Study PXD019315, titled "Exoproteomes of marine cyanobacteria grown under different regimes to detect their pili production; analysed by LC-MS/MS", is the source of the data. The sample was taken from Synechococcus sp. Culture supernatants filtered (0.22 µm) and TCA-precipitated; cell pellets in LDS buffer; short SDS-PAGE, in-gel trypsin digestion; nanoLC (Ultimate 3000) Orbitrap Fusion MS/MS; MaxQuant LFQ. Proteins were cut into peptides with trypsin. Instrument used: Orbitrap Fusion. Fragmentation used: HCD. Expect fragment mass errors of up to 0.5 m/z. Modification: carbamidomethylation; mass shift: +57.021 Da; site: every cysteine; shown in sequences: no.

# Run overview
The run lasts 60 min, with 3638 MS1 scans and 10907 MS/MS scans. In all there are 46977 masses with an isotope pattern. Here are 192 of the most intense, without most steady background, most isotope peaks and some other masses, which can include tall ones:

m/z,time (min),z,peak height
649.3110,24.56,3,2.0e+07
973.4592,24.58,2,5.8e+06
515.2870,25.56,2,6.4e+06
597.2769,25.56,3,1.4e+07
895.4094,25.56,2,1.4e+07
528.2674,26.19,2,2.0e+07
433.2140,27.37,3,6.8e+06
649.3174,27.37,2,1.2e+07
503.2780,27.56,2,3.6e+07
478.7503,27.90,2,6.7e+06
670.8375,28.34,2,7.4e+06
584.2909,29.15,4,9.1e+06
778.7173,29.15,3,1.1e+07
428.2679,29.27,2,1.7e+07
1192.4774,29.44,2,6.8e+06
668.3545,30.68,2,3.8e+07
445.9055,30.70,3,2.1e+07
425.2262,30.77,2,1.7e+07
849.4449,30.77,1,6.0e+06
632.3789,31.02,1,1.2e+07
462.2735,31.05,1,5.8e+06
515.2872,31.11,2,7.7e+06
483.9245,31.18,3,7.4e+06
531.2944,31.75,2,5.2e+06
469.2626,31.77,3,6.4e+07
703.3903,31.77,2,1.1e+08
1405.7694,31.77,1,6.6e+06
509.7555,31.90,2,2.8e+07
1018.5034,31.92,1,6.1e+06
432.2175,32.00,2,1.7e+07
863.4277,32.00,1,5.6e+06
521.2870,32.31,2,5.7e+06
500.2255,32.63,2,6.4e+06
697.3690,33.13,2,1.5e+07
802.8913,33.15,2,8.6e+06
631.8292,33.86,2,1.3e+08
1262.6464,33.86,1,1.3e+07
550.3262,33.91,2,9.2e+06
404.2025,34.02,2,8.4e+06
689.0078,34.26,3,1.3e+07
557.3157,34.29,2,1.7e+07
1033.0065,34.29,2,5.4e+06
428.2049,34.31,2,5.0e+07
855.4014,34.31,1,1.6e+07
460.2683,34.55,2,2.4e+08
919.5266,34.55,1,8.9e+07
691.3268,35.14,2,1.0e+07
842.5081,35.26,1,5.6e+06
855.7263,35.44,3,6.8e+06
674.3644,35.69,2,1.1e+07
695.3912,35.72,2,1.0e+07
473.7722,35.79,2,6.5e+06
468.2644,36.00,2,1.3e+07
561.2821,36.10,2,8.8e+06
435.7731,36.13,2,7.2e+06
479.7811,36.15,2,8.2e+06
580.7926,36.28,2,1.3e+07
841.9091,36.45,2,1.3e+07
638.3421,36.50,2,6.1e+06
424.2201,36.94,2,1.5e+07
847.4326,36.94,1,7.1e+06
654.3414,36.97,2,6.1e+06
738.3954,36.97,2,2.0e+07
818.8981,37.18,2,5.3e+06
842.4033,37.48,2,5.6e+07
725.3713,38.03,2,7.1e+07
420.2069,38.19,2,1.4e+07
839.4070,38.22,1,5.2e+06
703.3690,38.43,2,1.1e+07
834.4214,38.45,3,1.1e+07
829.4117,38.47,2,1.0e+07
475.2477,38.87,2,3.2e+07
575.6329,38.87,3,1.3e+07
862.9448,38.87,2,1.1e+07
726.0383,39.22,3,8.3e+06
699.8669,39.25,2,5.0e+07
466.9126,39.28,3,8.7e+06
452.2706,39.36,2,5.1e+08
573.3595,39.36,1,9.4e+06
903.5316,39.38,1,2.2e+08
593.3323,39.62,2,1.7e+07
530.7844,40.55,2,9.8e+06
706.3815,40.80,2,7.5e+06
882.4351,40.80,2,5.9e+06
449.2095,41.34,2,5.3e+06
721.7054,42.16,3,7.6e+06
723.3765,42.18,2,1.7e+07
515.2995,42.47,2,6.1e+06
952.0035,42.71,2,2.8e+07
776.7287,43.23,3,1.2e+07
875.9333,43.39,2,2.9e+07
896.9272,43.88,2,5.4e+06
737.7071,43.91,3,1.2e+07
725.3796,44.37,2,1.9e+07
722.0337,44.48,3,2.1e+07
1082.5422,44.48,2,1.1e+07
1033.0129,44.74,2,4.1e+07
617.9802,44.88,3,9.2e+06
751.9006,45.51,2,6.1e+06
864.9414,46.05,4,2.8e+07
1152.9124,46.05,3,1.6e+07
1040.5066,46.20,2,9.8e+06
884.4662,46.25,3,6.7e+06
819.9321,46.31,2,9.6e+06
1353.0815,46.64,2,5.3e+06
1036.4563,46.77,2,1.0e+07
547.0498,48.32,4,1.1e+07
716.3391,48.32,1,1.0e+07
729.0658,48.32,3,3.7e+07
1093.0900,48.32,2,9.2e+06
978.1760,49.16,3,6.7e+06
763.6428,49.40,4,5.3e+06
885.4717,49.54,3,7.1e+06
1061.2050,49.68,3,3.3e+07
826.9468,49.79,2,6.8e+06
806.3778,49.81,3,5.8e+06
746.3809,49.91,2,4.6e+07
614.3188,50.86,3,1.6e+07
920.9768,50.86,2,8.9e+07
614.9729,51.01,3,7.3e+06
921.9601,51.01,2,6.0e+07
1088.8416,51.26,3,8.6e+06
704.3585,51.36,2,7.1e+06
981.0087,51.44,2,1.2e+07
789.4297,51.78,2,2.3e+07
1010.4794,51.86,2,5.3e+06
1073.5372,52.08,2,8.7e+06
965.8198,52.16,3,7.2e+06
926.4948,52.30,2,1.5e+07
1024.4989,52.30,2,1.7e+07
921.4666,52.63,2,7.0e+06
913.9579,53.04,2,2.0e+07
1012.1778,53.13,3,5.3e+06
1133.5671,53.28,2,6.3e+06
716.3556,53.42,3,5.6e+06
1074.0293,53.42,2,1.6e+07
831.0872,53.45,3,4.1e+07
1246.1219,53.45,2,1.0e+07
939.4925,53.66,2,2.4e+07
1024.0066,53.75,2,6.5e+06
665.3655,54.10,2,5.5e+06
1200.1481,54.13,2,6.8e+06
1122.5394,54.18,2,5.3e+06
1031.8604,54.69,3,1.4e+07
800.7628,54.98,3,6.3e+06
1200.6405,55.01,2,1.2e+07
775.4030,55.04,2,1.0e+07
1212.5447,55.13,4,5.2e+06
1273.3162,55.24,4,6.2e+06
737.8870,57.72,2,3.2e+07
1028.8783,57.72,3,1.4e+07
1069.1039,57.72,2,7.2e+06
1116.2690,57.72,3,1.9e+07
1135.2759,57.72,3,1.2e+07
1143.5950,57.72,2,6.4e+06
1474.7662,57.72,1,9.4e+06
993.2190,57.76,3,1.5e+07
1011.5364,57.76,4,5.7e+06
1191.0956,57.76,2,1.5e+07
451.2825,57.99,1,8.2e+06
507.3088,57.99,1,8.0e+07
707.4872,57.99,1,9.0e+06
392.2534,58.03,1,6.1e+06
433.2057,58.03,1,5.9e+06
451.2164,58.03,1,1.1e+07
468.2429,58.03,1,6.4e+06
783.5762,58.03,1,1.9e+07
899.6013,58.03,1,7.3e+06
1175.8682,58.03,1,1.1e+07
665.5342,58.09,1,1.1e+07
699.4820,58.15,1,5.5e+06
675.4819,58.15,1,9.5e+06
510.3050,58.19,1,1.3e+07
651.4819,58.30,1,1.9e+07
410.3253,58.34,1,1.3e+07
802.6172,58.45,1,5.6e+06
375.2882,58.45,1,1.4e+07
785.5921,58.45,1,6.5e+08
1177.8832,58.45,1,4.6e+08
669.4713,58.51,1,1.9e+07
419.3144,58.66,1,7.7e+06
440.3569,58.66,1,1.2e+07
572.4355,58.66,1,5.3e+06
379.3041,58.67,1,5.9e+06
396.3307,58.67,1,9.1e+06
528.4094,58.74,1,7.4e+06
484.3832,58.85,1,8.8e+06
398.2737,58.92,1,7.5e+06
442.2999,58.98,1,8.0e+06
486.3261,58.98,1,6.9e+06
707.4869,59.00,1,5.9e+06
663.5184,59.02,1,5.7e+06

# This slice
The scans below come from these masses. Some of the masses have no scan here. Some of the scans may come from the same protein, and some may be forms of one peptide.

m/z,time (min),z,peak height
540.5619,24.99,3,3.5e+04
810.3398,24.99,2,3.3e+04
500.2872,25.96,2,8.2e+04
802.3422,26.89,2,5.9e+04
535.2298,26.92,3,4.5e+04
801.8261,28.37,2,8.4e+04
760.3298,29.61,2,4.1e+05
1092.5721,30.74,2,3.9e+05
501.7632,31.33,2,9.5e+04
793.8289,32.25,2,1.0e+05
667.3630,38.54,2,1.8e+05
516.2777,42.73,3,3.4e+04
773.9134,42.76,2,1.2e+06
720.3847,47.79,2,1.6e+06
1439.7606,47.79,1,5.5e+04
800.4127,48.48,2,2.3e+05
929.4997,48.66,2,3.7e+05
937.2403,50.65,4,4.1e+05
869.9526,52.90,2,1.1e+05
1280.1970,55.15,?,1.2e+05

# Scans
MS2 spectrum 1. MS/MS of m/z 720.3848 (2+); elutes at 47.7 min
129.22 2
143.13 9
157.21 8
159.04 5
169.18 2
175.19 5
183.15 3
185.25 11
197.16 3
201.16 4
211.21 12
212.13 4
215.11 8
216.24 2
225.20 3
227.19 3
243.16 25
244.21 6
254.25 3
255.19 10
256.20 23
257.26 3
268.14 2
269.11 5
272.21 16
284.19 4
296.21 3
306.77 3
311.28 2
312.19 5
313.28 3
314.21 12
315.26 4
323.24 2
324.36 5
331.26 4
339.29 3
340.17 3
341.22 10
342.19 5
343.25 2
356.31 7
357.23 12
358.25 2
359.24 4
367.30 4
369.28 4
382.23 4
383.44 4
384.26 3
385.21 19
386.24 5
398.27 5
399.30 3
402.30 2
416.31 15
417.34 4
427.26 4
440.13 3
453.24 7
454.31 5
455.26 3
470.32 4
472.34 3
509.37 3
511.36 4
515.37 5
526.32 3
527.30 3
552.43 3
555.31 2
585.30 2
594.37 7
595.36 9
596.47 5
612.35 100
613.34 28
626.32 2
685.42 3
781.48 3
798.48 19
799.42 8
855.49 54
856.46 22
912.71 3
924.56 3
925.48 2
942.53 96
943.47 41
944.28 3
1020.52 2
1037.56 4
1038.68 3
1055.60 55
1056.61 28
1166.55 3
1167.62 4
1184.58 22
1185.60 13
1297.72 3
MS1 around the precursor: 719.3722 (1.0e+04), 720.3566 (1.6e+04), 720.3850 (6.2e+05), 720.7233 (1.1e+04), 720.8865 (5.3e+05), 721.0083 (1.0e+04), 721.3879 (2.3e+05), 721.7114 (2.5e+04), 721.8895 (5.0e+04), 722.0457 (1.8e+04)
Assigned peaks:
143.13  b2+
157.21  y1-H2O+
159.04  imm. W
175.19  y1+
254.25  y2-H2O+
255.19  y2-NH3+
256.20  b3+
272.21  y2+
341.22  y3-H2O+
357.23  a4+
359.24  y3+
367.30  b4-H2O+
385.21  b4+
386.24  b4+ iso1
398.27  y4-H2O+
416.31  y4+
417.34  y4+ iso1
470.32  a5+
515.37  y5+
585.30  b6+
594.37  y6-H2O+
595.36  y6-NH3+
612.35  y6+
613.34  y6+ iso1
781.48  y7-NH3+
798.48  y7+
799.42  y7+ iso1
855.49  y8+
856.46  y8+ iso1
924.56  y9-H2O+
942.53  y9+
943.47  y9+ iso1
1037.56  y10-H2O+
1038.68  y10-H2O+ iso1
1055.60  y10+
1056.61  y10+ iso1
1166.55  y11-H2O+
1167.62  y11-NH3+
1184.58  y11+
1185.60  y11+ iso1
1297.72  y12+
Top hit: AALELSGWPVGSPR, probability 0.99

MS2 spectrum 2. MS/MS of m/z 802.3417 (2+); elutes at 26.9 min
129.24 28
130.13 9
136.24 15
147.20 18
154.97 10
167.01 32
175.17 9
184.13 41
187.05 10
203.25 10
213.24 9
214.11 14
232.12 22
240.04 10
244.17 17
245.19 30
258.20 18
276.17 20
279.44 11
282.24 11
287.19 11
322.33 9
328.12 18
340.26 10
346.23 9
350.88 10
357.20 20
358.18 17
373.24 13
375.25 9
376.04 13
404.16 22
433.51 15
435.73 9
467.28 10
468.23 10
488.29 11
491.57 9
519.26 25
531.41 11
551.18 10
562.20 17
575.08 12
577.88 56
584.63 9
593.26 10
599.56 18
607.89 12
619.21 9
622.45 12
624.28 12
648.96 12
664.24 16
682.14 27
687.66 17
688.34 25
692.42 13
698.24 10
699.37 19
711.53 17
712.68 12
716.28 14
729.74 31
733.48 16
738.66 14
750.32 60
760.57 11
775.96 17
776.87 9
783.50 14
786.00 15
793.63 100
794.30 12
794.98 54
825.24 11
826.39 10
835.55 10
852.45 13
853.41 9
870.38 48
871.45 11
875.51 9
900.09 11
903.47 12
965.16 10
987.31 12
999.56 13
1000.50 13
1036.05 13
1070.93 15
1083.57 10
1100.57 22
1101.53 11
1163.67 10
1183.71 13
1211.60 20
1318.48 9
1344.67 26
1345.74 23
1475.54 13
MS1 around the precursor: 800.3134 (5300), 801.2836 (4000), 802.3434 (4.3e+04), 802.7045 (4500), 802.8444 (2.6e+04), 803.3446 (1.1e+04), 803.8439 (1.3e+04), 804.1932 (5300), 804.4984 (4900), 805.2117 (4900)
Assigned peaks:
136.24  imm. Y
147.20  y1+
232.12  a2+
276.17  y2+
357.20  b3-H2O+
375.25  b3+
404.16  y3+
435.73  y7++
519.26  y4+
716.28  b6-H2O+
729.74  b12++ or y12-H2O++
783.50  y6+
793.63  precursor-H2O++
852.45  y7-H2O+
870.38  y7+
871.45  y7+ iso1
999.56  y8+
1100.57  y9+
1101.53  y9+ iso1
1344.67  y11+
1345.74  y11+ iso1
1475.54  y12+
Top hit: QMDETESTYDKEK, probability 0.99

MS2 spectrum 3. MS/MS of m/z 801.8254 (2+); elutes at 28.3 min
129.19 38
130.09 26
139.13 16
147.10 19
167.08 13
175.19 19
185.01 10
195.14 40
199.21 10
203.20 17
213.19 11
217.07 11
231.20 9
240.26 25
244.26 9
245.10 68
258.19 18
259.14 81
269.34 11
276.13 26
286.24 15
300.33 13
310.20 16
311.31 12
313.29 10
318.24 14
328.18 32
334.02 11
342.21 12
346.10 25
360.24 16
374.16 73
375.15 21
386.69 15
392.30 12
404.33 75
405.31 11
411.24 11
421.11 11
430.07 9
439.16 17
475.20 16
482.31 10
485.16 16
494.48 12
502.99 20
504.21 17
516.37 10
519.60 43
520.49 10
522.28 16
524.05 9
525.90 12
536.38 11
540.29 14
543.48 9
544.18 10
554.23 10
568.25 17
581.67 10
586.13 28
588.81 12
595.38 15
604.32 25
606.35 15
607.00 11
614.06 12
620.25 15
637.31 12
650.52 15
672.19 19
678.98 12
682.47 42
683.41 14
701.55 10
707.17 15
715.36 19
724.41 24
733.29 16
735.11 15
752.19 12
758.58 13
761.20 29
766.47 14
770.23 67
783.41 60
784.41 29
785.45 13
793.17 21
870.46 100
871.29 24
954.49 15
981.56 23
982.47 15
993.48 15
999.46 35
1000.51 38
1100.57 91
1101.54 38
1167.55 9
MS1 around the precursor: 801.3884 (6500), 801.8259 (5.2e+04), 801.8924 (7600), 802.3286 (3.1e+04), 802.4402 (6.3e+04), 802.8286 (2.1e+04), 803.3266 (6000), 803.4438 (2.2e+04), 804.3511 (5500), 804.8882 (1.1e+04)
Against scan 2, the neutral mass is about 1.03 Da lighter. Shared peaks include that scan's y1+, y2+, y3+, y6+, y7+, y8+ and y9+.
Assigned peaks:
129.19  y1-H2O+
147.10  y1+
231.20  a2+
258.19  y2-H2O+
259.14  b2+
276.13  y2+
346.10  a3+
374.16  b3+
375.15  b3+ iso1
392.30  y6++
404.33  y3+
405.31  y3+ iso1
475.20  a4+
485.16  b4-H2O+
604.32  b5+
682.47  y5+
683.41  y5+ iso1
733.29  b6+
783.41  y6+
784.41  y6+ iso1
793.17  precursor-H2O++
870.46  y7+
871.29  y7+ iso1
999.46  y8+
1100.57  y9+
1101.54  y9+ iso1
Top hit: (-17.03)-QM(+15.99)DETESTYDKEK, probability 0.99

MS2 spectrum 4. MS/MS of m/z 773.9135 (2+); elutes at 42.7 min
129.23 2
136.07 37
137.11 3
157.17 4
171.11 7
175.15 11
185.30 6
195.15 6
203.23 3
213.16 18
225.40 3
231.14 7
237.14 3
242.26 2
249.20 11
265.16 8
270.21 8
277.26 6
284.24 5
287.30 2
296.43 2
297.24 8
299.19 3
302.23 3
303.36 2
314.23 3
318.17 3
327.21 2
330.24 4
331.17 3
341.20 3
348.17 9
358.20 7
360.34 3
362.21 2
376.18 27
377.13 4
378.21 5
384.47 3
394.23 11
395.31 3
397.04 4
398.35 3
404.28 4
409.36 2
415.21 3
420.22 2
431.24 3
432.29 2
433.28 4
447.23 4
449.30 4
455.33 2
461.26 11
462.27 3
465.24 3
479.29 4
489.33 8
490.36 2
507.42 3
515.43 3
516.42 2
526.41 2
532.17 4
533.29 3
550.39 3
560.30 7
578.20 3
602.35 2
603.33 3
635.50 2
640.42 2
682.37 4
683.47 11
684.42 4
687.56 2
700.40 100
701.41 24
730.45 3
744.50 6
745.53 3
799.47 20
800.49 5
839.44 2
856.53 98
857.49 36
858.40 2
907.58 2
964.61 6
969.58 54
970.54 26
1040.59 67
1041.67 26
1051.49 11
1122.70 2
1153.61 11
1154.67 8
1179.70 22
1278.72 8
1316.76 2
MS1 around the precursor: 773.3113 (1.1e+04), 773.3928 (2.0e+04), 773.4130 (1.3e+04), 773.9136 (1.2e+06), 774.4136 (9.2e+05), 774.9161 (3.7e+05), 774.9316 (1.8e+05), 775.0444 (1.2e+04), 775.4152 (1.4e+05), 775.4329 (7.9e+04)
Assigned peaks:
136.07  imm. Y
157.17  y1-H2O+
175.15  y1+
203.23  a2+
213.16  b2-H2O+
231.14  b2+
299.19  y3-H2O+
376.18  b3-H2O+
377.13  b3-H2O+ iso1
394.23  b3+
395.31  b3+ iso1
404.28  y4+
479.29  a4+
489.33  b4-H2O+
490.36  b4-H2O+ iso1
507.42  b4+
550.39  a5+
560.30  b5-H2O+
603.33  y6+
682.37  y7-H2O+
683.47  y7-NH3+
684.42  y7-NH3+ iso1
700.40  y7+
701.41  y7+ iso1
730.45  b7-H2O+
799.47  y8+
800.49  y8+ iso1
839.44  y9-NH3+
856.53  y9+
857.49  y9+ iso1
969.58  y10+
970.54  y10+ iso1
1040.59  y11+
1041.67  y11+ iso1
1153.61  y12+
1154.67  y12+ iso1
1316.76  y13+
Top hit: ETYIALGVPAQSAAR, probability 0.99

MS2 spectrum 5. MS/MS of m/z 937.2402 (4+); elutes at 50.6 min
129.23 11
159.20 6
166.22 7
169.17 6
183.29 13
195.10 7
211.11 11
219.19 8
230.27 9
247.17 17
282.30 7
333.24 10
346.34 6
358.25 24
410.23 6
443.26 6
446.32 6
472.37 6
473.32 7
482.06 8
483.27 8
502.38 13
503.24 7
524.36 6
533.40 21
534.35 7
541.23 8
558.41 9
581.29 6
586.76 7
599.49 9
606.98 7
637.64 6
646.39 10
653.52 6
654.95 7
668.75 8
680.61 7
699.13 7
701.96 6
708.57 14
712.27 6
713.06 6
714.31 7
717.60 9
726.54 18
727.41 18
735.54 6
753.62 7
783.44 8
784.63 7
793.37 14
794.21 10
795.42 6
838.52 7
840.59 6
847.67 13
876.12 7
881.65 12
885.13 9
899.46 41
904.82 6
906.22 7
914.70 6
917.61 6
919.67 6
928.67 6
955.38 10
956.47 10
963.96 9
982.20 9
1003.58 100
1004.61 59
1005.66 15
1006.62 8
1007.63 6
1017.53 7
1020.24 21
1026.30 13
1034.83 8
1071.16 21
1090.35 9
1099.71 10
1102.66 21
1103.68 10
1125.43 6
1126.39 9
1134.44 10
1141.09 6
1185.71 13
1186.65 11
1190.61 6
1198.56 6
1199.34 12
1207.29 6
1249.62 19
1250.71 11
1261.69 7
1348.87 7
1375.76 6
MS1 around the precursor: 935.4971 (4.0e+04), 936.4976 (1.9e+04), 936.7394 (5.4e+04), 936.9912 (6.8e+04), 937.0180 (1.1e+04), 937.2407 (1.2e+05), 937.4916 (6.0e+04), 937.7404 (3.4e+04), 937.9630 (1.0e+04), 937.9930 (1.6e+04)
Assigned peaks:
333.24  y3+
443.26  b4+
446.32  y4+
502.38  y9++
533.40  y5+
534.35  y5+ iso1
581.29  b6-H2O+
646.39  y6+
793.37  y7+
899.46  b9+
955.38  b20++
1003.58  y9+
1004.61  y9+ iso1
1020.24  b21++
1102.66  y10+
1103.68  y10+ iso1
1134.44  b24++
1198.56  b25++
1249.62  y11+
1250.71  y11+ iso1
1348.87  y12+
Top hit: ETDPGVKGDTATGGTKPAILETGAQVM(+15.99)VPLFLSIGEK picked at isotope +2, probability 0.99

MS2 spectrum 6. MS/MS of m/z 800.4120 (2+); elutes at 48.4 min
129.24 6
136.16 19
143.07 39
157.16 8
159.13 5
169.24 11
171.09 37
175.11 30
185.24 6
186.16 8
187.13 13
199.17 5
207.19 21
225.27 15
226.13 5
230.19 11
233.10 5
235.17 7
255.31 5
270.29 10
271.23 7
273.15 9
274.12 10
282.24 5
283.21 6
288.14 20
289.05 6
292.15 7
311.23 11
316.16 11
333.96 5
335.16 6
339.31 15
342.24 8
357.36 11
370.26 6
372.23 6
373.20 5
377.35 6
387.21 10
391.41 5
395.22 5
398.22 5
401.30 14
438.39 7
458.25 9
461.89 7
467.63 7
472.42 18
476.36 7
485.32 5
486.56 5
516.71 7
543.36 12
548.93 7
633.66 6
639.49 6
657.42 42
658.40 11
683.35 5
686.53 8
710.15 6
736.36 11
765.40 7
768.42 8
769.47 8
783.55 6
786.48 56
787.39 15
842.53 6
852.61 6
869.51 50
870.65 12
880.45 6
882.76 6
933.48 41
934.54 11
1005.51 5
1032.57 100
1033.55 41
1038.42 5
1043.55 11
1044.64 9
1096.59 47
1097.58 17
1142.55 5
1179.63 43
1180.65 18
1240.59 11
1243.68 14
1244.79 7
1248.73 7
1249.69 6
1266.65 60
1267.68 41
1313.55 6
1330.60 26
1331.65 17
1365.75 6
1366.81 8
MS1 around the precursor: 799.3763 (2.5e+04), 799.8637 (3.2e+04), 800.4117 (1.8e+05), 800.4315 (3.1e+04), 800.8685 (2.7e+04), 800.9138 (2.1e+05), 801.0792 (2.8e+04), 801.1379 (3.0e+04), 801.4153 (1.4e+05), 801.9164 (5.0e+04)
Assigned peaks:
136.16  imm. Y
143.07  a2+
157.16  y1-H2O+
171.09  b2+
175.11  y1+
270.29  b3+ or y2-H2O+
288.14  y2+
339.31  b4-H2O+
357.36  b4+
401.30  y3+
458.25  y8-H2O++
472.42  y4+
476.36  a5+
543.36  y5+
548.93  y9++
657.42  y6+
658.40  y6+ iso1
768.42  y7-H2O+
769.47  y7-NH3+
786.48  y7+
787.39  y7+ iso1
933.48  y8+
934.54  y8+ iso1
1096.59  y9+
1097.58  y9+ iso1
1243.68  y10+
1244.79  y10+ iso1
1313.55  y11-NH3+
1330.60  y11+
1331.65  y11+ iso1
Top hit: GLVSFYM(+15.99)ENAAIIR, probability 0.99

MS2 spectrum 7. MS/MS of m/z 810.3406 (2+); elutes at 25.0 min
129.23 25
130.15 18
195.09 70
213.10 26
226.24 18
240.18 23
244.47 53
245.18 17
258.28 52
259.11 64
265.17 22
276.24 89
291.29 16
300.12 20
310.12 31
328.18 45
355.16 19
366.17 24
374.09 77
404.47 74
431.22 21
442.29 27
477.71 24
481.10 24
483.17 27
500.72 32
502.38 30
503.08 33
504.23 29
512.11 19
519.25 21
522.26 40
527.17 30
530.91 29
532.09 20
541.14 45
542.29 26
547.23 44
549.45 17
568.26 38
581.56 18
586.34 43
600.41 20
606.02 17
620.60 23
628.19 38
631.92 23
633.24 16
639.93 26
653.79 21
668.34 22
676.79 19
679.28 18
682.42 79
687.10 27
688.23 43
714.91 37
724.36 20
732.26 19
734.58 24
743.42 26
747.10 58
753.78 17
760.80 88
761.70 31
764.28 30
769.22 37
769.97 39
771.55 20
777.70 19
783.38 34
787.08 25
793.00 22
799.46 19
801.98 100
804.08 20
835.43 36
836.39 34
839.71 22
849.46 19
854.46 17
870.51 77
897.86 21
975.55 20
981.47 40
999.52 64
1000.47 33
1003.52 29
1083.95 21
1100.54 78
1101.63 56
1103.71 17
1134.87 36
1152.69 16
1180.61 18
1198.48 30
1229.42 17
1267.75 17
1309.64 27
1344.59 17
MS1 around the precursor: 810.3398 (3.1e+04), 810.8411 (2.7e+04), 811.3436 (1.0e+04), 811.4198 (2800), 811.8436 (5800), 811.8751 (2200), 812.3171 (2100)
Against scan 2, this peptide measures about 16.00 Da heavier. Shared peaks include scan 2's y2+, y3+, y4+, y6+, y7+, y8+ and y9+.
Assigned peaks:
129.23  y1-H2O+
259.11  b2-NH3+
276.24  y2+
404.47  y3+
519.25  y4+
682.42  y5+
732.26  b6-H2O+
783.38  y6+
870.51  y7+
999.52  y8+
1000.47  y8+ iso1
1100.54  y9+
1101.63  y9+ iso1
1198.48  b10-H2O+
1344.59  b11+ or y11+
Top hit: QM(+15.99)DETESTYDKEK, probability 0.99

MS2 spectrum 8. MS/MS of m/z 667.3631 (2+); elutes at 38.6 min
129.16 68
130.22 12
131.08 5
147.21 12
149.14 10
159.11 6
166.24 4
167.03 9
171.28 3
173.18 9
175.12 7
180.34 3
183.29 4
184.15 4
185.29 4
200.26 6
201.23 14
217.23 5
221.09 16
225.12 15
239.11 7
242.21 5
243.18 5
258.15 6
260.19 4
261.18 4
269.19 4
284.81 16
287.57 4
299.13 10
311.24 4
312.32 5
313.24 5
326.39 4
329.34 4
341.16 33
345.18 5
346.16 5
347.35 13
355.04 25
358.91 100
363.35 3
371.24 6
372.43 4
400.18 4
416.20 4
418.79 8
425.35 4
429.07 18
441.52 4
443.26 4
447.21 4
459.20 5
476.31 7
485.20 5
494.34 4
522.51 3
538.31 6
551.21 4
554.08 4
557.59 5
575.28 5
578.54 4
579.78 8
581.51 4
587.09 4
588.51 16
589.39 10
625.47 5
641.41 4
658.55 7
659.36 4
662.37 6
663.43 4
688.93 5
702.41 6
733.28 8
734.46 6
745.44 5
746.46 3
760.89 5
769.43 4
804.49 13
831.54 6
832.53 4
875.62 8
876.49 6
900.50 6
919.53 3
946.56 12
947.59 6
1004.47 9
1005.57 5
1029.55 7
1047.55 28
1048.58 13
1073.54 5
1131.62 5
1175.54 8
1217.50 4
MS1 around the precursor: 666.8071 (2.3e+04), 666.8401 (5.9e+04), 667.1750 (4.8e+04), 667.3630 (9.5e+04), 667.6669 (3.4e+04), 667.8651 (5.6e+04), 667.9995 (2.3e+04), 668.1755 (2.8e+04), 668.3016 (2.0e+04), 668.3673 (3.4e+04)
Assigned peaks:
129.16  y1-H2O+
147.21  y1+
159.11  b2+
242.21  y2-H2O+
243.18  y2-NH3+
260.19  y2+
269.19  b3-H2O+
329.34  y3-H2O+
347.35  y3+
371.24  b4-NH3+
476.31  y4+
485.20  b5-H2O+
588.51  y10++
702.41  y6+
745.44  b7+
831.54  y7+
946.56  y8+
947.59  y8+ iso1
1029.55  y9-H2O+
1047.55  y9+
1048.58  y9+ iso1
Top hit: SAKTDEILESLK, probability 0.99

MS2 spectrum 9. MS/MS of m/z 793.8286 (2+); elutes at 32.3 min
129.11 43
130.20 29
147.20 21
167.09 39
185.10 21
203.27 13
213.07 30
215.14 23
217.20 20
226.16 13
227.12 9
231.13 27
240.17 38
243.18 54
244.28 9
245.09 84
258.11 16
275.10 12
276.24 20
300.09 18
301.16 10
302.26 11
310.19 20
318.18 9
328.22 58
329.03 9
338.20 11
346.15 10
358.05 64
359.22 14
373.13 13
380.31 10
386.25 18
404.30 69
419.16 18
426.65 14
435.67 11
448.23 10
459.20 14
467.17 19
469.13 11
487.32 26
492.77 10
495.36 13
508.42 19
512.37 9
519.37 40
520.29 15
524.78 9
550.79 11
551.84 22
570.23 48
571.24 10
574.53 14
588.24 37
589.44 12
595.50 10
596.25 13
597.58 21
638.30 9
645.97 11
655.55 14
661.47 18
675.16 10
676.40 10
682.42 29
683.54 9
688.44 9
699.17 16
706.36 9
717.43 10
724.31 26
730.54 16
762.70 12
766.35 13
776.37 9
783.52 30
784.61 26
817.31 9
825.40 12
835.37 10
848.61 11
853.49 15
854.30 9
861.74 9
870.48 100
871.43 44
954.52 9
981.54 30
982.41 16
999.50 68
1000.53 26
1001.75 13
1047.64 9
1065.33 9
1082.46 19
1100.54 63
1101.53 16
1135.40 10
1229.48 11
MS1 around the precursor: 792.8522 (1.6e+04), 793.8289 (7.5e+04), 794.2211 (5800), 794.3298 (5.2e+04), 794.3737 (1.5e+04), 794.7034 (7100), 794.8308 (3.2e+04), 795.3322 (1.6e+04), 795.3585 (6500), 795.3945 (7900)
Against scan 3, this peptide measures about 15.99 Da lighter. Recurring here: that scan's y1+, y2+, y3+, y5+, y6+, y7+, y8+ and y9+. Shifted by that mass: that scan's b2+ to 243.18, b3+ to 358.05, b5+ to 588.24.
Assigned peaks:
129.11  y1-H2O+
147.20  y1+
215.14  a2+
226.16  b2-NH3+
243.18  b2+
276.24  y2+
358.05  b3+
359.22  b3+ iso1
386.25  y3-H2O+
404.30  y3+
459.20  a4+
469.13  b4-H2O+
487.32  b4+
519.37  y4+
520.29  y4+ iso1
550.79  y9++
570.23  b5-H2O+
588.24  b5+
682.42  y5+
683.54  y5+ iso1
783.52  y6+
853.49  y7-NH3+
854.30  y7-NH3+ iso1
870.48  y7+
871.43  y7+ iso1
981.54  y8-H2O+
982.41  y8-H2O+ iso1
999.50  y8+
1000.53  y8+ iso1
1100.54  y9+
1101.53  y9+ iso1
1229.48  y10+
Top hit: (-17.03)-QMDETESTYDKEK, probability 0.99

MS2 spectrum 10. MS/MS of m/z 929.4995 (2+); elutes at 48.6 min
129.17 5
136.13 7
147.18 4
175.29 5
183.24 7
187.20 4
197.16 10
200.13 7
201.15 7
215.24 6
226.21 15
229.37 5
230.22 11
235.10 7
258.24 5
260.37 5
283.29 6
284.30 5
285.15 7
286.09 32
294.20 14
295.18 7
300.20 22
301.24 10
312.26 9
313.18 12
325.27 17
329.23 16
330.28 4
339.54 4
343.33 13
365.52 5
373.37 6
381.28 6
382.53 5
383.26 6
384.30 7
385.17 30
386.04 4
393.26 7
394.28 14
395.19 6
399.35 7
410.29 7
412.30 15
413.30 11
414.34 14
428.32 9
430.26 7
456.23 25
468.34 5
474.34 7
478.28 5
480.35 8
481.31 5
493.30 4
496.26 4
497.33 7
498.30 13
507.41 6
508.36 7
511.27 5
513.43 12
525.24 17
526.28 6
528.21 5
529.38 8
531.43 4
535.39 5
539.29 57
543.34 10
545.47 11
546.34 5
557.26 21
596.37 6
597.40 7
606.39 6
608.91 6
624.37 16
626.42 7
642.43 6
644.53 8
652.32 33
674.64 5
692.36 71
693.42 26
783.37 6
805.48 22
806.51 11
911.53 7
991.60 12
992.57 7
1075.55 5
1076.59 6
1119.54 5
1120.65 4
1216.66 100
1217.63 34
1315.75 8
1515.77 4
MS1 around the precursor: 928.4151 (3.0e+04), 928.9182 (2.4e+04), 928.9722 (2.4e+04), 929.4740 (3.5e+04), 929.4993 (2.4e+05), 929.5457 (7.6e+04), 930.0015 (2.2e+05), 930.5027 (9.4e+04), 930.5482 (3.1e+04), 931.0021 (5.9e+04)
Assigned peaks:
129.17  y1-H2O+
147.18  y1+
187.20  a2+
197.16  b2-H2O+
215.24  b2+
294.20  y2+
325.27  b3-H2O+
343.33  b3+
393.26  y3+
414.34  b4+
480.35  y4+
496.26  y9++
525.24  b5-H2O+
543.34  b5+
608.91  y11++
624.37  b6-H2O+
642.43  b6+
692.36  y6+
693.42  y6+ iso1
805.48  y7+
806.51  y7+ iso1
991.60  y9+
992.57  y9+ iso1
1119.54  y10+
1120.65  y10+ iso1
1216.66  y11+
1217.63  y11+ iso1
1315.75  y12+
1515.77  y14+
Top hit: LTQAEVPQSVLPDSVFK, probability 0.99

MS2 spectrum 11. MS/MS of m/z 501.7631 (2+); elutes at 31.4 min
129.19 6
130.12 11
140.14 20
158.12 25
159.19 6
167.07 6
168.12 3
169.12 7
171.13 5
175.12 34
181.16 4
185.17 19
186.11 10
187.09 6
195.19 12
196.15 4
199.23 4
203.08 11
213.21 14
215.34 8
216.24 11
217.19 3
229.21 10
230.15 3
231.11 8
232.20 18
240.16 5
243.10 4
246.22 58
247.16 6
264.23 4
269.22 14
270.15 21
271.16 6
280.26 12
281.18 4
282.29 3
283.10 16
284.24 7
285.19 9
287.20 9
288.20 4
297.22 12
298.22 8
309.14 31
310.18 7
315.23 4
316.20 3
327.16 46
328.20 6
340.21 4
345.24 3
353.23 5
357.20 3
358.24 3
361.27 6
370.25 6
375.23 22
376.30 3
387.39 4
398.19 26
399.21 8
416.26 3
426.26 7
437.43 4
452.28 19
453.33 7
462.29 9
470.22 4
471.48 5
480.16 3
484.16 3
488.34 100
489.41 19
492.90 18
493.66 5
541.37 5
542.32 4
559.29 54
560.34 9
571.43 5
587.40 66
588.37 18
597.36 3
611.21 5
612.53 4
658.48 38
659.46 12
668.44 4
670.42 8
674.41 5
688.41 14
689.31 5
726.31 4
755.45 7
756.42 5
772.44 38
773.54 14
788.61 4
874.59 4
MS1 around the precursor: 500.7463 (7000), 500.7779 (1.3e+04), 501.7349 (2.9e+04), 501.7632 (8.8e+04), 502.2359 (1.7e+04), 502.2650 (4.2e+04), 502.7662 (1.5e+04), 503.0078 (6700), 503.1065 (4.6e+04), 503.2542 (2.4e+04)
Assigned peaks:
158.12  y1-NH3+
175.12  y1+
203.08  a2+
213.21  b2-H2O+
229.21  y2-NH3+
231.11  b2+
246.22  y2+
327.16  b3-H2O+
345.24  b3+
357.20  y3-H2O+
358.24  y3-NH3+
375.23  y3+
376.30  y3+ iso1
398.19  b4-H2O+
416.26  b4+
488.34  y4+
489.41  y4+ iso1
492.90  precursor-H2O++
587.40  y5+
588.37  y5+ iso1
658.48  y6+
659.46  y6+ iso1
755.45  y7-NH3+
772.44  y7+
773.54  y7+ iso1
Top hit: ETNAVLEAR, probability 0.99

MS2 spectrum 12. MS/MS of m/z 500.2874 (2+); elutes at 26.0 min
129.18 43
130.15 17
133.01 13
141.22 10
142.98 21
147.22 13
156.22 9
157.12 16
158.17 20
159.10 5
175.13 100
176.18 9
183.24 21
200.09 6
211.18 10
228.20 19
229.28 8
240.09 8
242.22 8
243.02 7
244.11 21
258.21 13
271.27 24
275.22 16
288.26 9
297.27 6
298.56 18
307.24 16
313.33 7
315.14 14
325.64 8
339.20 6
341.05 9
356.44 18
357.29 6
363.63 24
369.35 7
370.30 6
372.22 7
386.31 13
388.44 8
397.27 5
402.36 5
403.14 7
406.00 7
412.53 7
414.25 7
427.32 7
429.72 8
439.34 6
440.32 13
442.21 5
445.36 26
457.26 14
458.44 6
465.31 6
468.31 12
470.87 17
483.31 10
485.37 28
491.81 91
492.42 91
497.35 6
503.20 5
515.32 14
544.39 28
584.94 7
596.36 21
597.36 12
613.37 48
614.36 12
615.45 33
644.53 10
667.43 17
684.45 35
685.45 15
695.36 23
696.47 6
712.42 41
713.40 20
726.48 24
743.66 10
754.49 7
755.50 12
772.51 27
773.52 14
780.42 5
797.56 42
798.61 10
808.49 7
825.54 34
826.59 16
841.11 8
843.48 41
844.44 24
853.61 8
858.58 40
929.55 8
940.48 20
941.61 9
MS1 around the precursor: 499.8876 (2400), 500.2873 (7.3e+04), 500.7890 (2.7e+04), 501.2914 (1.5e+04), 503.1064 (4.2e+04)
Assigned peaks:
129.18  a1+
157.12  y1-H2O+
158.17  y1-NH3+
175.13  y1+
211.18  b2-NH3+
228.20  b2+
258.21  y4++
271.27  y2-NH3+
288.26  y2+
339.20  b3-NH3+
369.35  y3-H2O+
468.31  b4-NH3+
485.37  b4+
497.35  y4-H2O+
515.32  y4+
596.36  b5-NH3+
613.37  b5+
614.36  b5+ iso1
644.53  y5+
695.36  b6-NH3+
696.47  b6-NH3+ iso1
712.42  b6+
713.40  b6+ iso1
754.49  y6-H2O+
755.50  y6-NH3+
772.51  y6+
773.52  y6+ iso1
808.49  b7-NH3+
825.54  b7+
826.59  b7+ iso1
843.48  y7+
844.44  y7+ iso1
Top hit: RAQEQVLR, probability 0.99

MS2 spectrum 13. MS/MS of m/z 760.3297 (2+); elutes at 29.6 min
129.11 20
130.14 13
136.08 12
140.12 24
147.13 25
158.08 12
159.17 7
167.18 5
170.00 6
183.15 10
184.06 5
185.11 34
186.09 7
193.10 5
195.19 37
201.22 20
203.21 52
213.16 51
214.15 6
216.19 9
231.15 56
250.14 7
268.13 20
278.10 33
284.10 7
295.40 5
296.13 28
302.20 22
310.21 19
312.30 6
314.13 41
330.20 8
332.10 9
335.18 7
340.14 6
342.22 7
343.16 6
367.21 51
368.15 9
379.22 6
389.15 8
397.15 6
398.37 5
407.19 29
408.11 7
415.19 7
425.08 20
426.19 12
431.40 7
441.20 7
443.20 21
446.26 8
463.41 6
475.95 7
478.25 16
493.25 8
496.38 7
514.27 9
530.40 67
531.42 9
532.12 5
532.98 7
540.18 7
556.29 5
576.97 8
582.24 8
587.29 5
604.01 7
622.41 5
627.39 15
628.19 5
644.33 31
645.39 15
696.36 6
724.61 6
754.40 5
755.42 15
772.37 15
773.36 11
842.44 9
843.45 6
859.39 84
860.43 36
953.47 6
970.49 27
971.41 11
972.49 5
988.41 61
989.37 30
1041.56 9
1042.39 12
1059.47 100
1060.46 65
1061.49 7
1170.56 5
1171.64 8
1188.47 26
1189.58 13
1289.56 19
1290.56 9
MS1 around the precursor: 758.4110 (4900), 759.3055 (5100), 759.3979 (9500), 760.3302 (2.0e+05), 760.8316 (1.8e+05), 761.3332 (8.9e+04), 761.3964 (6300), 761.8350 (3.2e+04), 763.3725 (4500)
Assigned peaks:
129.11  y1-H2O+
136.08  imm. Y
147.13  y1+
203.21  a2+
213.16  b2-H2O+
231.15  b2+
310.21  y2+
314.13  b3-H2O+
332.10  b3+
367.21  y3+
368.15  y3+ iso1
443.20  b4-H2O+
514.27  b5-H2O+
530.40  y4+ or y9++
532.12  b5+
644.33  y5+
645.39  y5+ iso1
754.40  y6-H2O+
755.42  y6-NH3+
772.37  y6+
842.44  y7-NH3+
843.45  y7-NH3+ iso1
859.39  y7+
860.43  y7+ iso1
970.49  y8-H2O+
988.41  y8+
989.37  y8+ iso1
1041.56  y9-H2O+
1059.47  y9+
1060.46  y9+ iso1
1170.56  y10-H2O+
1188.47  y10+
1189.58  y10+ iso1
1289.56  y11+
1290.56  y11+ iso1
Top hit: ETTEAESQNYGYK, probability 0.99

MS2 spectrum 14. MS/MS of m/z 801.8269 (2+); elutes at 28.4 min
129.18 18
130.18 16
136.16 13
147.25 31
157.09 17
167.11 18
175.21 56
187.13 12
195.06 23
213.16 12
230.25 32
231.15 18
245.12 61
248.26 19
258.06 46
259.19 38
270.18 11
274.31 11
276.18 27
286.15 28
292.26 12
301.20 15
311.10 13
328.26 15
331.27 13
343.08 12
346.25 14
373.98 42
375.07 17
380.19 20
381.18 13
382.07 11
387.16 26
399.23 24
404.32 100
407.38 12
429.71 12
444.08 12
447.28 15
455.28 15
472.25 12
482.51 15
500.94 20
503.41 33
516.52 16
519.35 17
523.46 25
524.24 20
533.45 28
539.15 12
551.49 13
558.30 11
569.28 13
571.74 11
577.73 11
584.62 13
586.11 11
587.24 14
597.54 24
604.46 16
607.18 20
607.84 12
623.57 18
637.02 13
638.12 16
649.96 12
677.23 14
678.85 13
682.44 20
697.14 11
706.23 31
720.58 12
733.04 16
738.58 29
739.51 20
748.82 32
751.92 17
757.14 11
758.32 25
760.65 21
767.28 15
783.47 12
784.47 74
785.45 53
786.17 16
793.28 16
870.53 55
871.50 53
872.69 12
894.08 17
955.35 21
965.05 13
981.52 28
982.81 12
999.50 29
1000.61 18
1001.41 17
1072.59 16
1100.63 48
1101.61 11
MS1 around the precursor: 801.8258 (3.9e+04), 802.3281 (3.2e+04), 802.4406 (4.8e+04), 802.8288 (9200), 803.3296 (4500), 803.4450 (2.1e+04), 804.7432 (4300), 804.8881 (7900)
Same precursor as scan 3 and at about the same time. The peaks in common include scan 3's y1+, y2+, y3+, y5+, y6+, y7+, y8+ and y9+.
Assigned peaks:
129.18  y1-H2O+
136.16  imm. Y
147.25  y1+
276.18  y2+
346.25  a3+
404.32  y3+
503.41  b4+
519.35  y4+
587.24  b5-NH3+
682.44  y5+
783.47  y6+
870.53  y7+
981.52  y8-H2O+
999.50  y8+
1000.61  y8+ iso1
1100.63  y9+
1101.61  y9+ iso1
Top hit: (-17.03)-QM(+15.99)DETESTYDKEK, probability 0.99

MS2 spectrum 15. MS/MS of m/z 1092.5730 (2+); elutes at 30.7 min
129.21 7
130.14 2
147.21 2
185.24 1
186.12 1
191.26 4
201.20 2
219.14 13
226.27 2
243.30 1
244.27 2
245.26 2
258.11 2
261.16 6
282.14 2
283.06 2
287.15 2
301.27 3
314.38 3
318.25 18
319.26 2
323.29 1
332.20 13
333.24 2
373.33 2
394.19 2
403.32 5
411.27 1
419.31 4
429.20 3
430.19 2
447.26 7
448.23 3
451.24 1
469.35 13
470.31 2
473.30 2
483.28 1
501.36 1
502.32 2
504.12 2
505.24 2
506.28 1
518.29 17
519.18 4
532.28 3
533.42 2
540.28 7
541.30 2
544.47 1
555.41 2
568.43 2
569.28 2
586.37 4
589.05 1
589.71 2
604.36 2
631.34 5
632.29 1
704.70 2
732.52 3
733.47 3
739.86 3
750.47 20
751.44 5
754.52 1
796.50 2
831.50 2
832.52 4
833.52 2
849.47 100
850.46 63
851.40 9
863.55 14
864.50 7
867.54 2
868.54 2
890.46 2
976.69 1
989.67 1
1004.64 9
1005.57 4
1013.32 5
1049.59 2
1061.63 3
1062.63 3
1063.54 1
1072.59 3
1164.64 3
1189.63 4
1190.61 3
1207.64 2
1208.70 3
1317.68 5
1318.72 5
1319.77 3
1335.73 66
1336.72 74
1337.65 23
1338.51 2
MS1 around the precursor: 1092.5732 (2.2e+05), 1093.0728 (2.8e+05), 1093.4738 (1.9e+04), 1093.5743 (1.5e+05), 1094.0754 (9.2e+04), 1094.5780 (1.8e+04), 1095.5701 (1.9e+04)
Assigned peaks: -
Top hit: no reliable match

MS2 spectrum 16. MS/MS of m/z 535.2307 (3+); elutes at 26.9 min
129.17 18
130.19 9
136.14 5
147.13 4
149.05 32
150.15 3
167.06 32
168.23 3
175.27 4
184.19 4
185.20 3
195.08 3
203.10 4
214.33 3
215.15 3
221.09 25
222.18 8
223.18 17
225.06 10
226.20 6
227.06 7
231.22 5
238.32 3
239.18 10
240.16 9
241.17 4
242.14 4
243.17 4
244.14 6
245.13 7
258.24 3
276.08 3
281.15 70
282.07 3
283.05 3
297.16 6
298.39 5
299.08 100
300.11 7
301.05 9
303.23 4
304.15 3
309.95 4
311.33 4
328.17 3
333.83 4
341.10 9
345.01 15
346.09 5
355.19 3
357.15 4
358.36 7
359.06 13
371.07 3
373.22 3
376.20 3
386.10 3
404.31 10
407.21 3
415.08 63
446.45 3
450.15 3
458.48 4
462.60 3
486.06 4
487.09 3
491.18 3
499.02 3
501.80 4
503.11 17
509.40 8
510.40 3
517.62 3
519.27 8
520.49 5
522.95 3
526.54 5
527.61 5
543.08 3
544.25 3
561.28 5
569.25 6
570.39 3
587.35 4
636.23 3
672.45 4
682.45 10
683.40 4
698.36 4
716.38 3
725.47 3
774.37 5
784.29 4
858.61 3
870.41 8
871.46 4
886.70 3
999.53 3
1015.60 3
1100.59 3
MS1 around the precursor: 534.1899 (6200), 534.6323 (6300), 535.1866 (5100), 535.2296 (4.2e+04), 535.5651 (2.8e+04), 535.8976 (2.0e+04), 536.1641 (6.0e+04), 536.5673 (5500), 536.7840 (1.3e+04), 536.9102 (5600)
Same neutral mass as scan 2, in a different charge state and at about the same time. Shared peaks include that scan's y1+, y2+, y3+, y4+, y7+, y8+ and y9+.
Assigned peaks:
129.17  y1-H2O+
136.14  imm. Y
147.13  y1+
276.08  y2+
359.06  b6-H2O++ or b6-NH3++
404.31  y3+
519.27  y4+
682.45  y5+
683.40  y5+ iso1
870.41  y7+
871.46  y7+ iso1
999.53  y8+
1100.59  y9+
Top hit: QMDETESTYDKEK, probability 0.90

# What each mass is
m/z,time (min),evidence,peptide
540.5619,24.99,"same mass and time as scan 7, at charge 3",QM(+15.99)DETESTYDKEK
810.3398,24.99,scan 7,QM(+15.99)DETESTYDKEK
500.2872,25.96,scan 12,RAQEQVLR
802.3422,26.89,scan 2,QMDETESTYDKEK
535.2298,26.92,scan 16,QMDETESTYDKEK
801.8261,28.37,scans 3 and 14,(-17.03)-QM(+15.99)DETESTYDKEK
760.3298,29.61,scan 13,ETTEAESQNYGYK
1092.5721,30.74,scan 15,unknown
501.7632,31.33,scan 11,ETNAVLEAR
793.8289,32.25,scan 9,(-17.03)-QMDETESTYDKEK
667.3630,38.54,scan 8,SAKTDEILESLK
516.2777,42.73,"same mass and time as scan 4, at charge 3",ETYIALGVPAQSAAR
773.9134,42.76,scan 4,ETYIALGVPAQSAAR
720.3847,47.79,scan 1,AALELSGWPVGSPR
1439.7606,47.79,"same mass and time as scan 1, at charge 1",AALELSGWPVGSPR
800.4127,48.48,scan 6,GLVSFYM(+15.99)ENAAIIR
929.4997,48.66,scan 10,LTQAEVPQSVLPDSVFK
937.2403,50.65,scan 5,ETDPGVKGDTATGGTKPAILETGAQVM(+15.99)VPLFLSIGEK picked at isotope +2
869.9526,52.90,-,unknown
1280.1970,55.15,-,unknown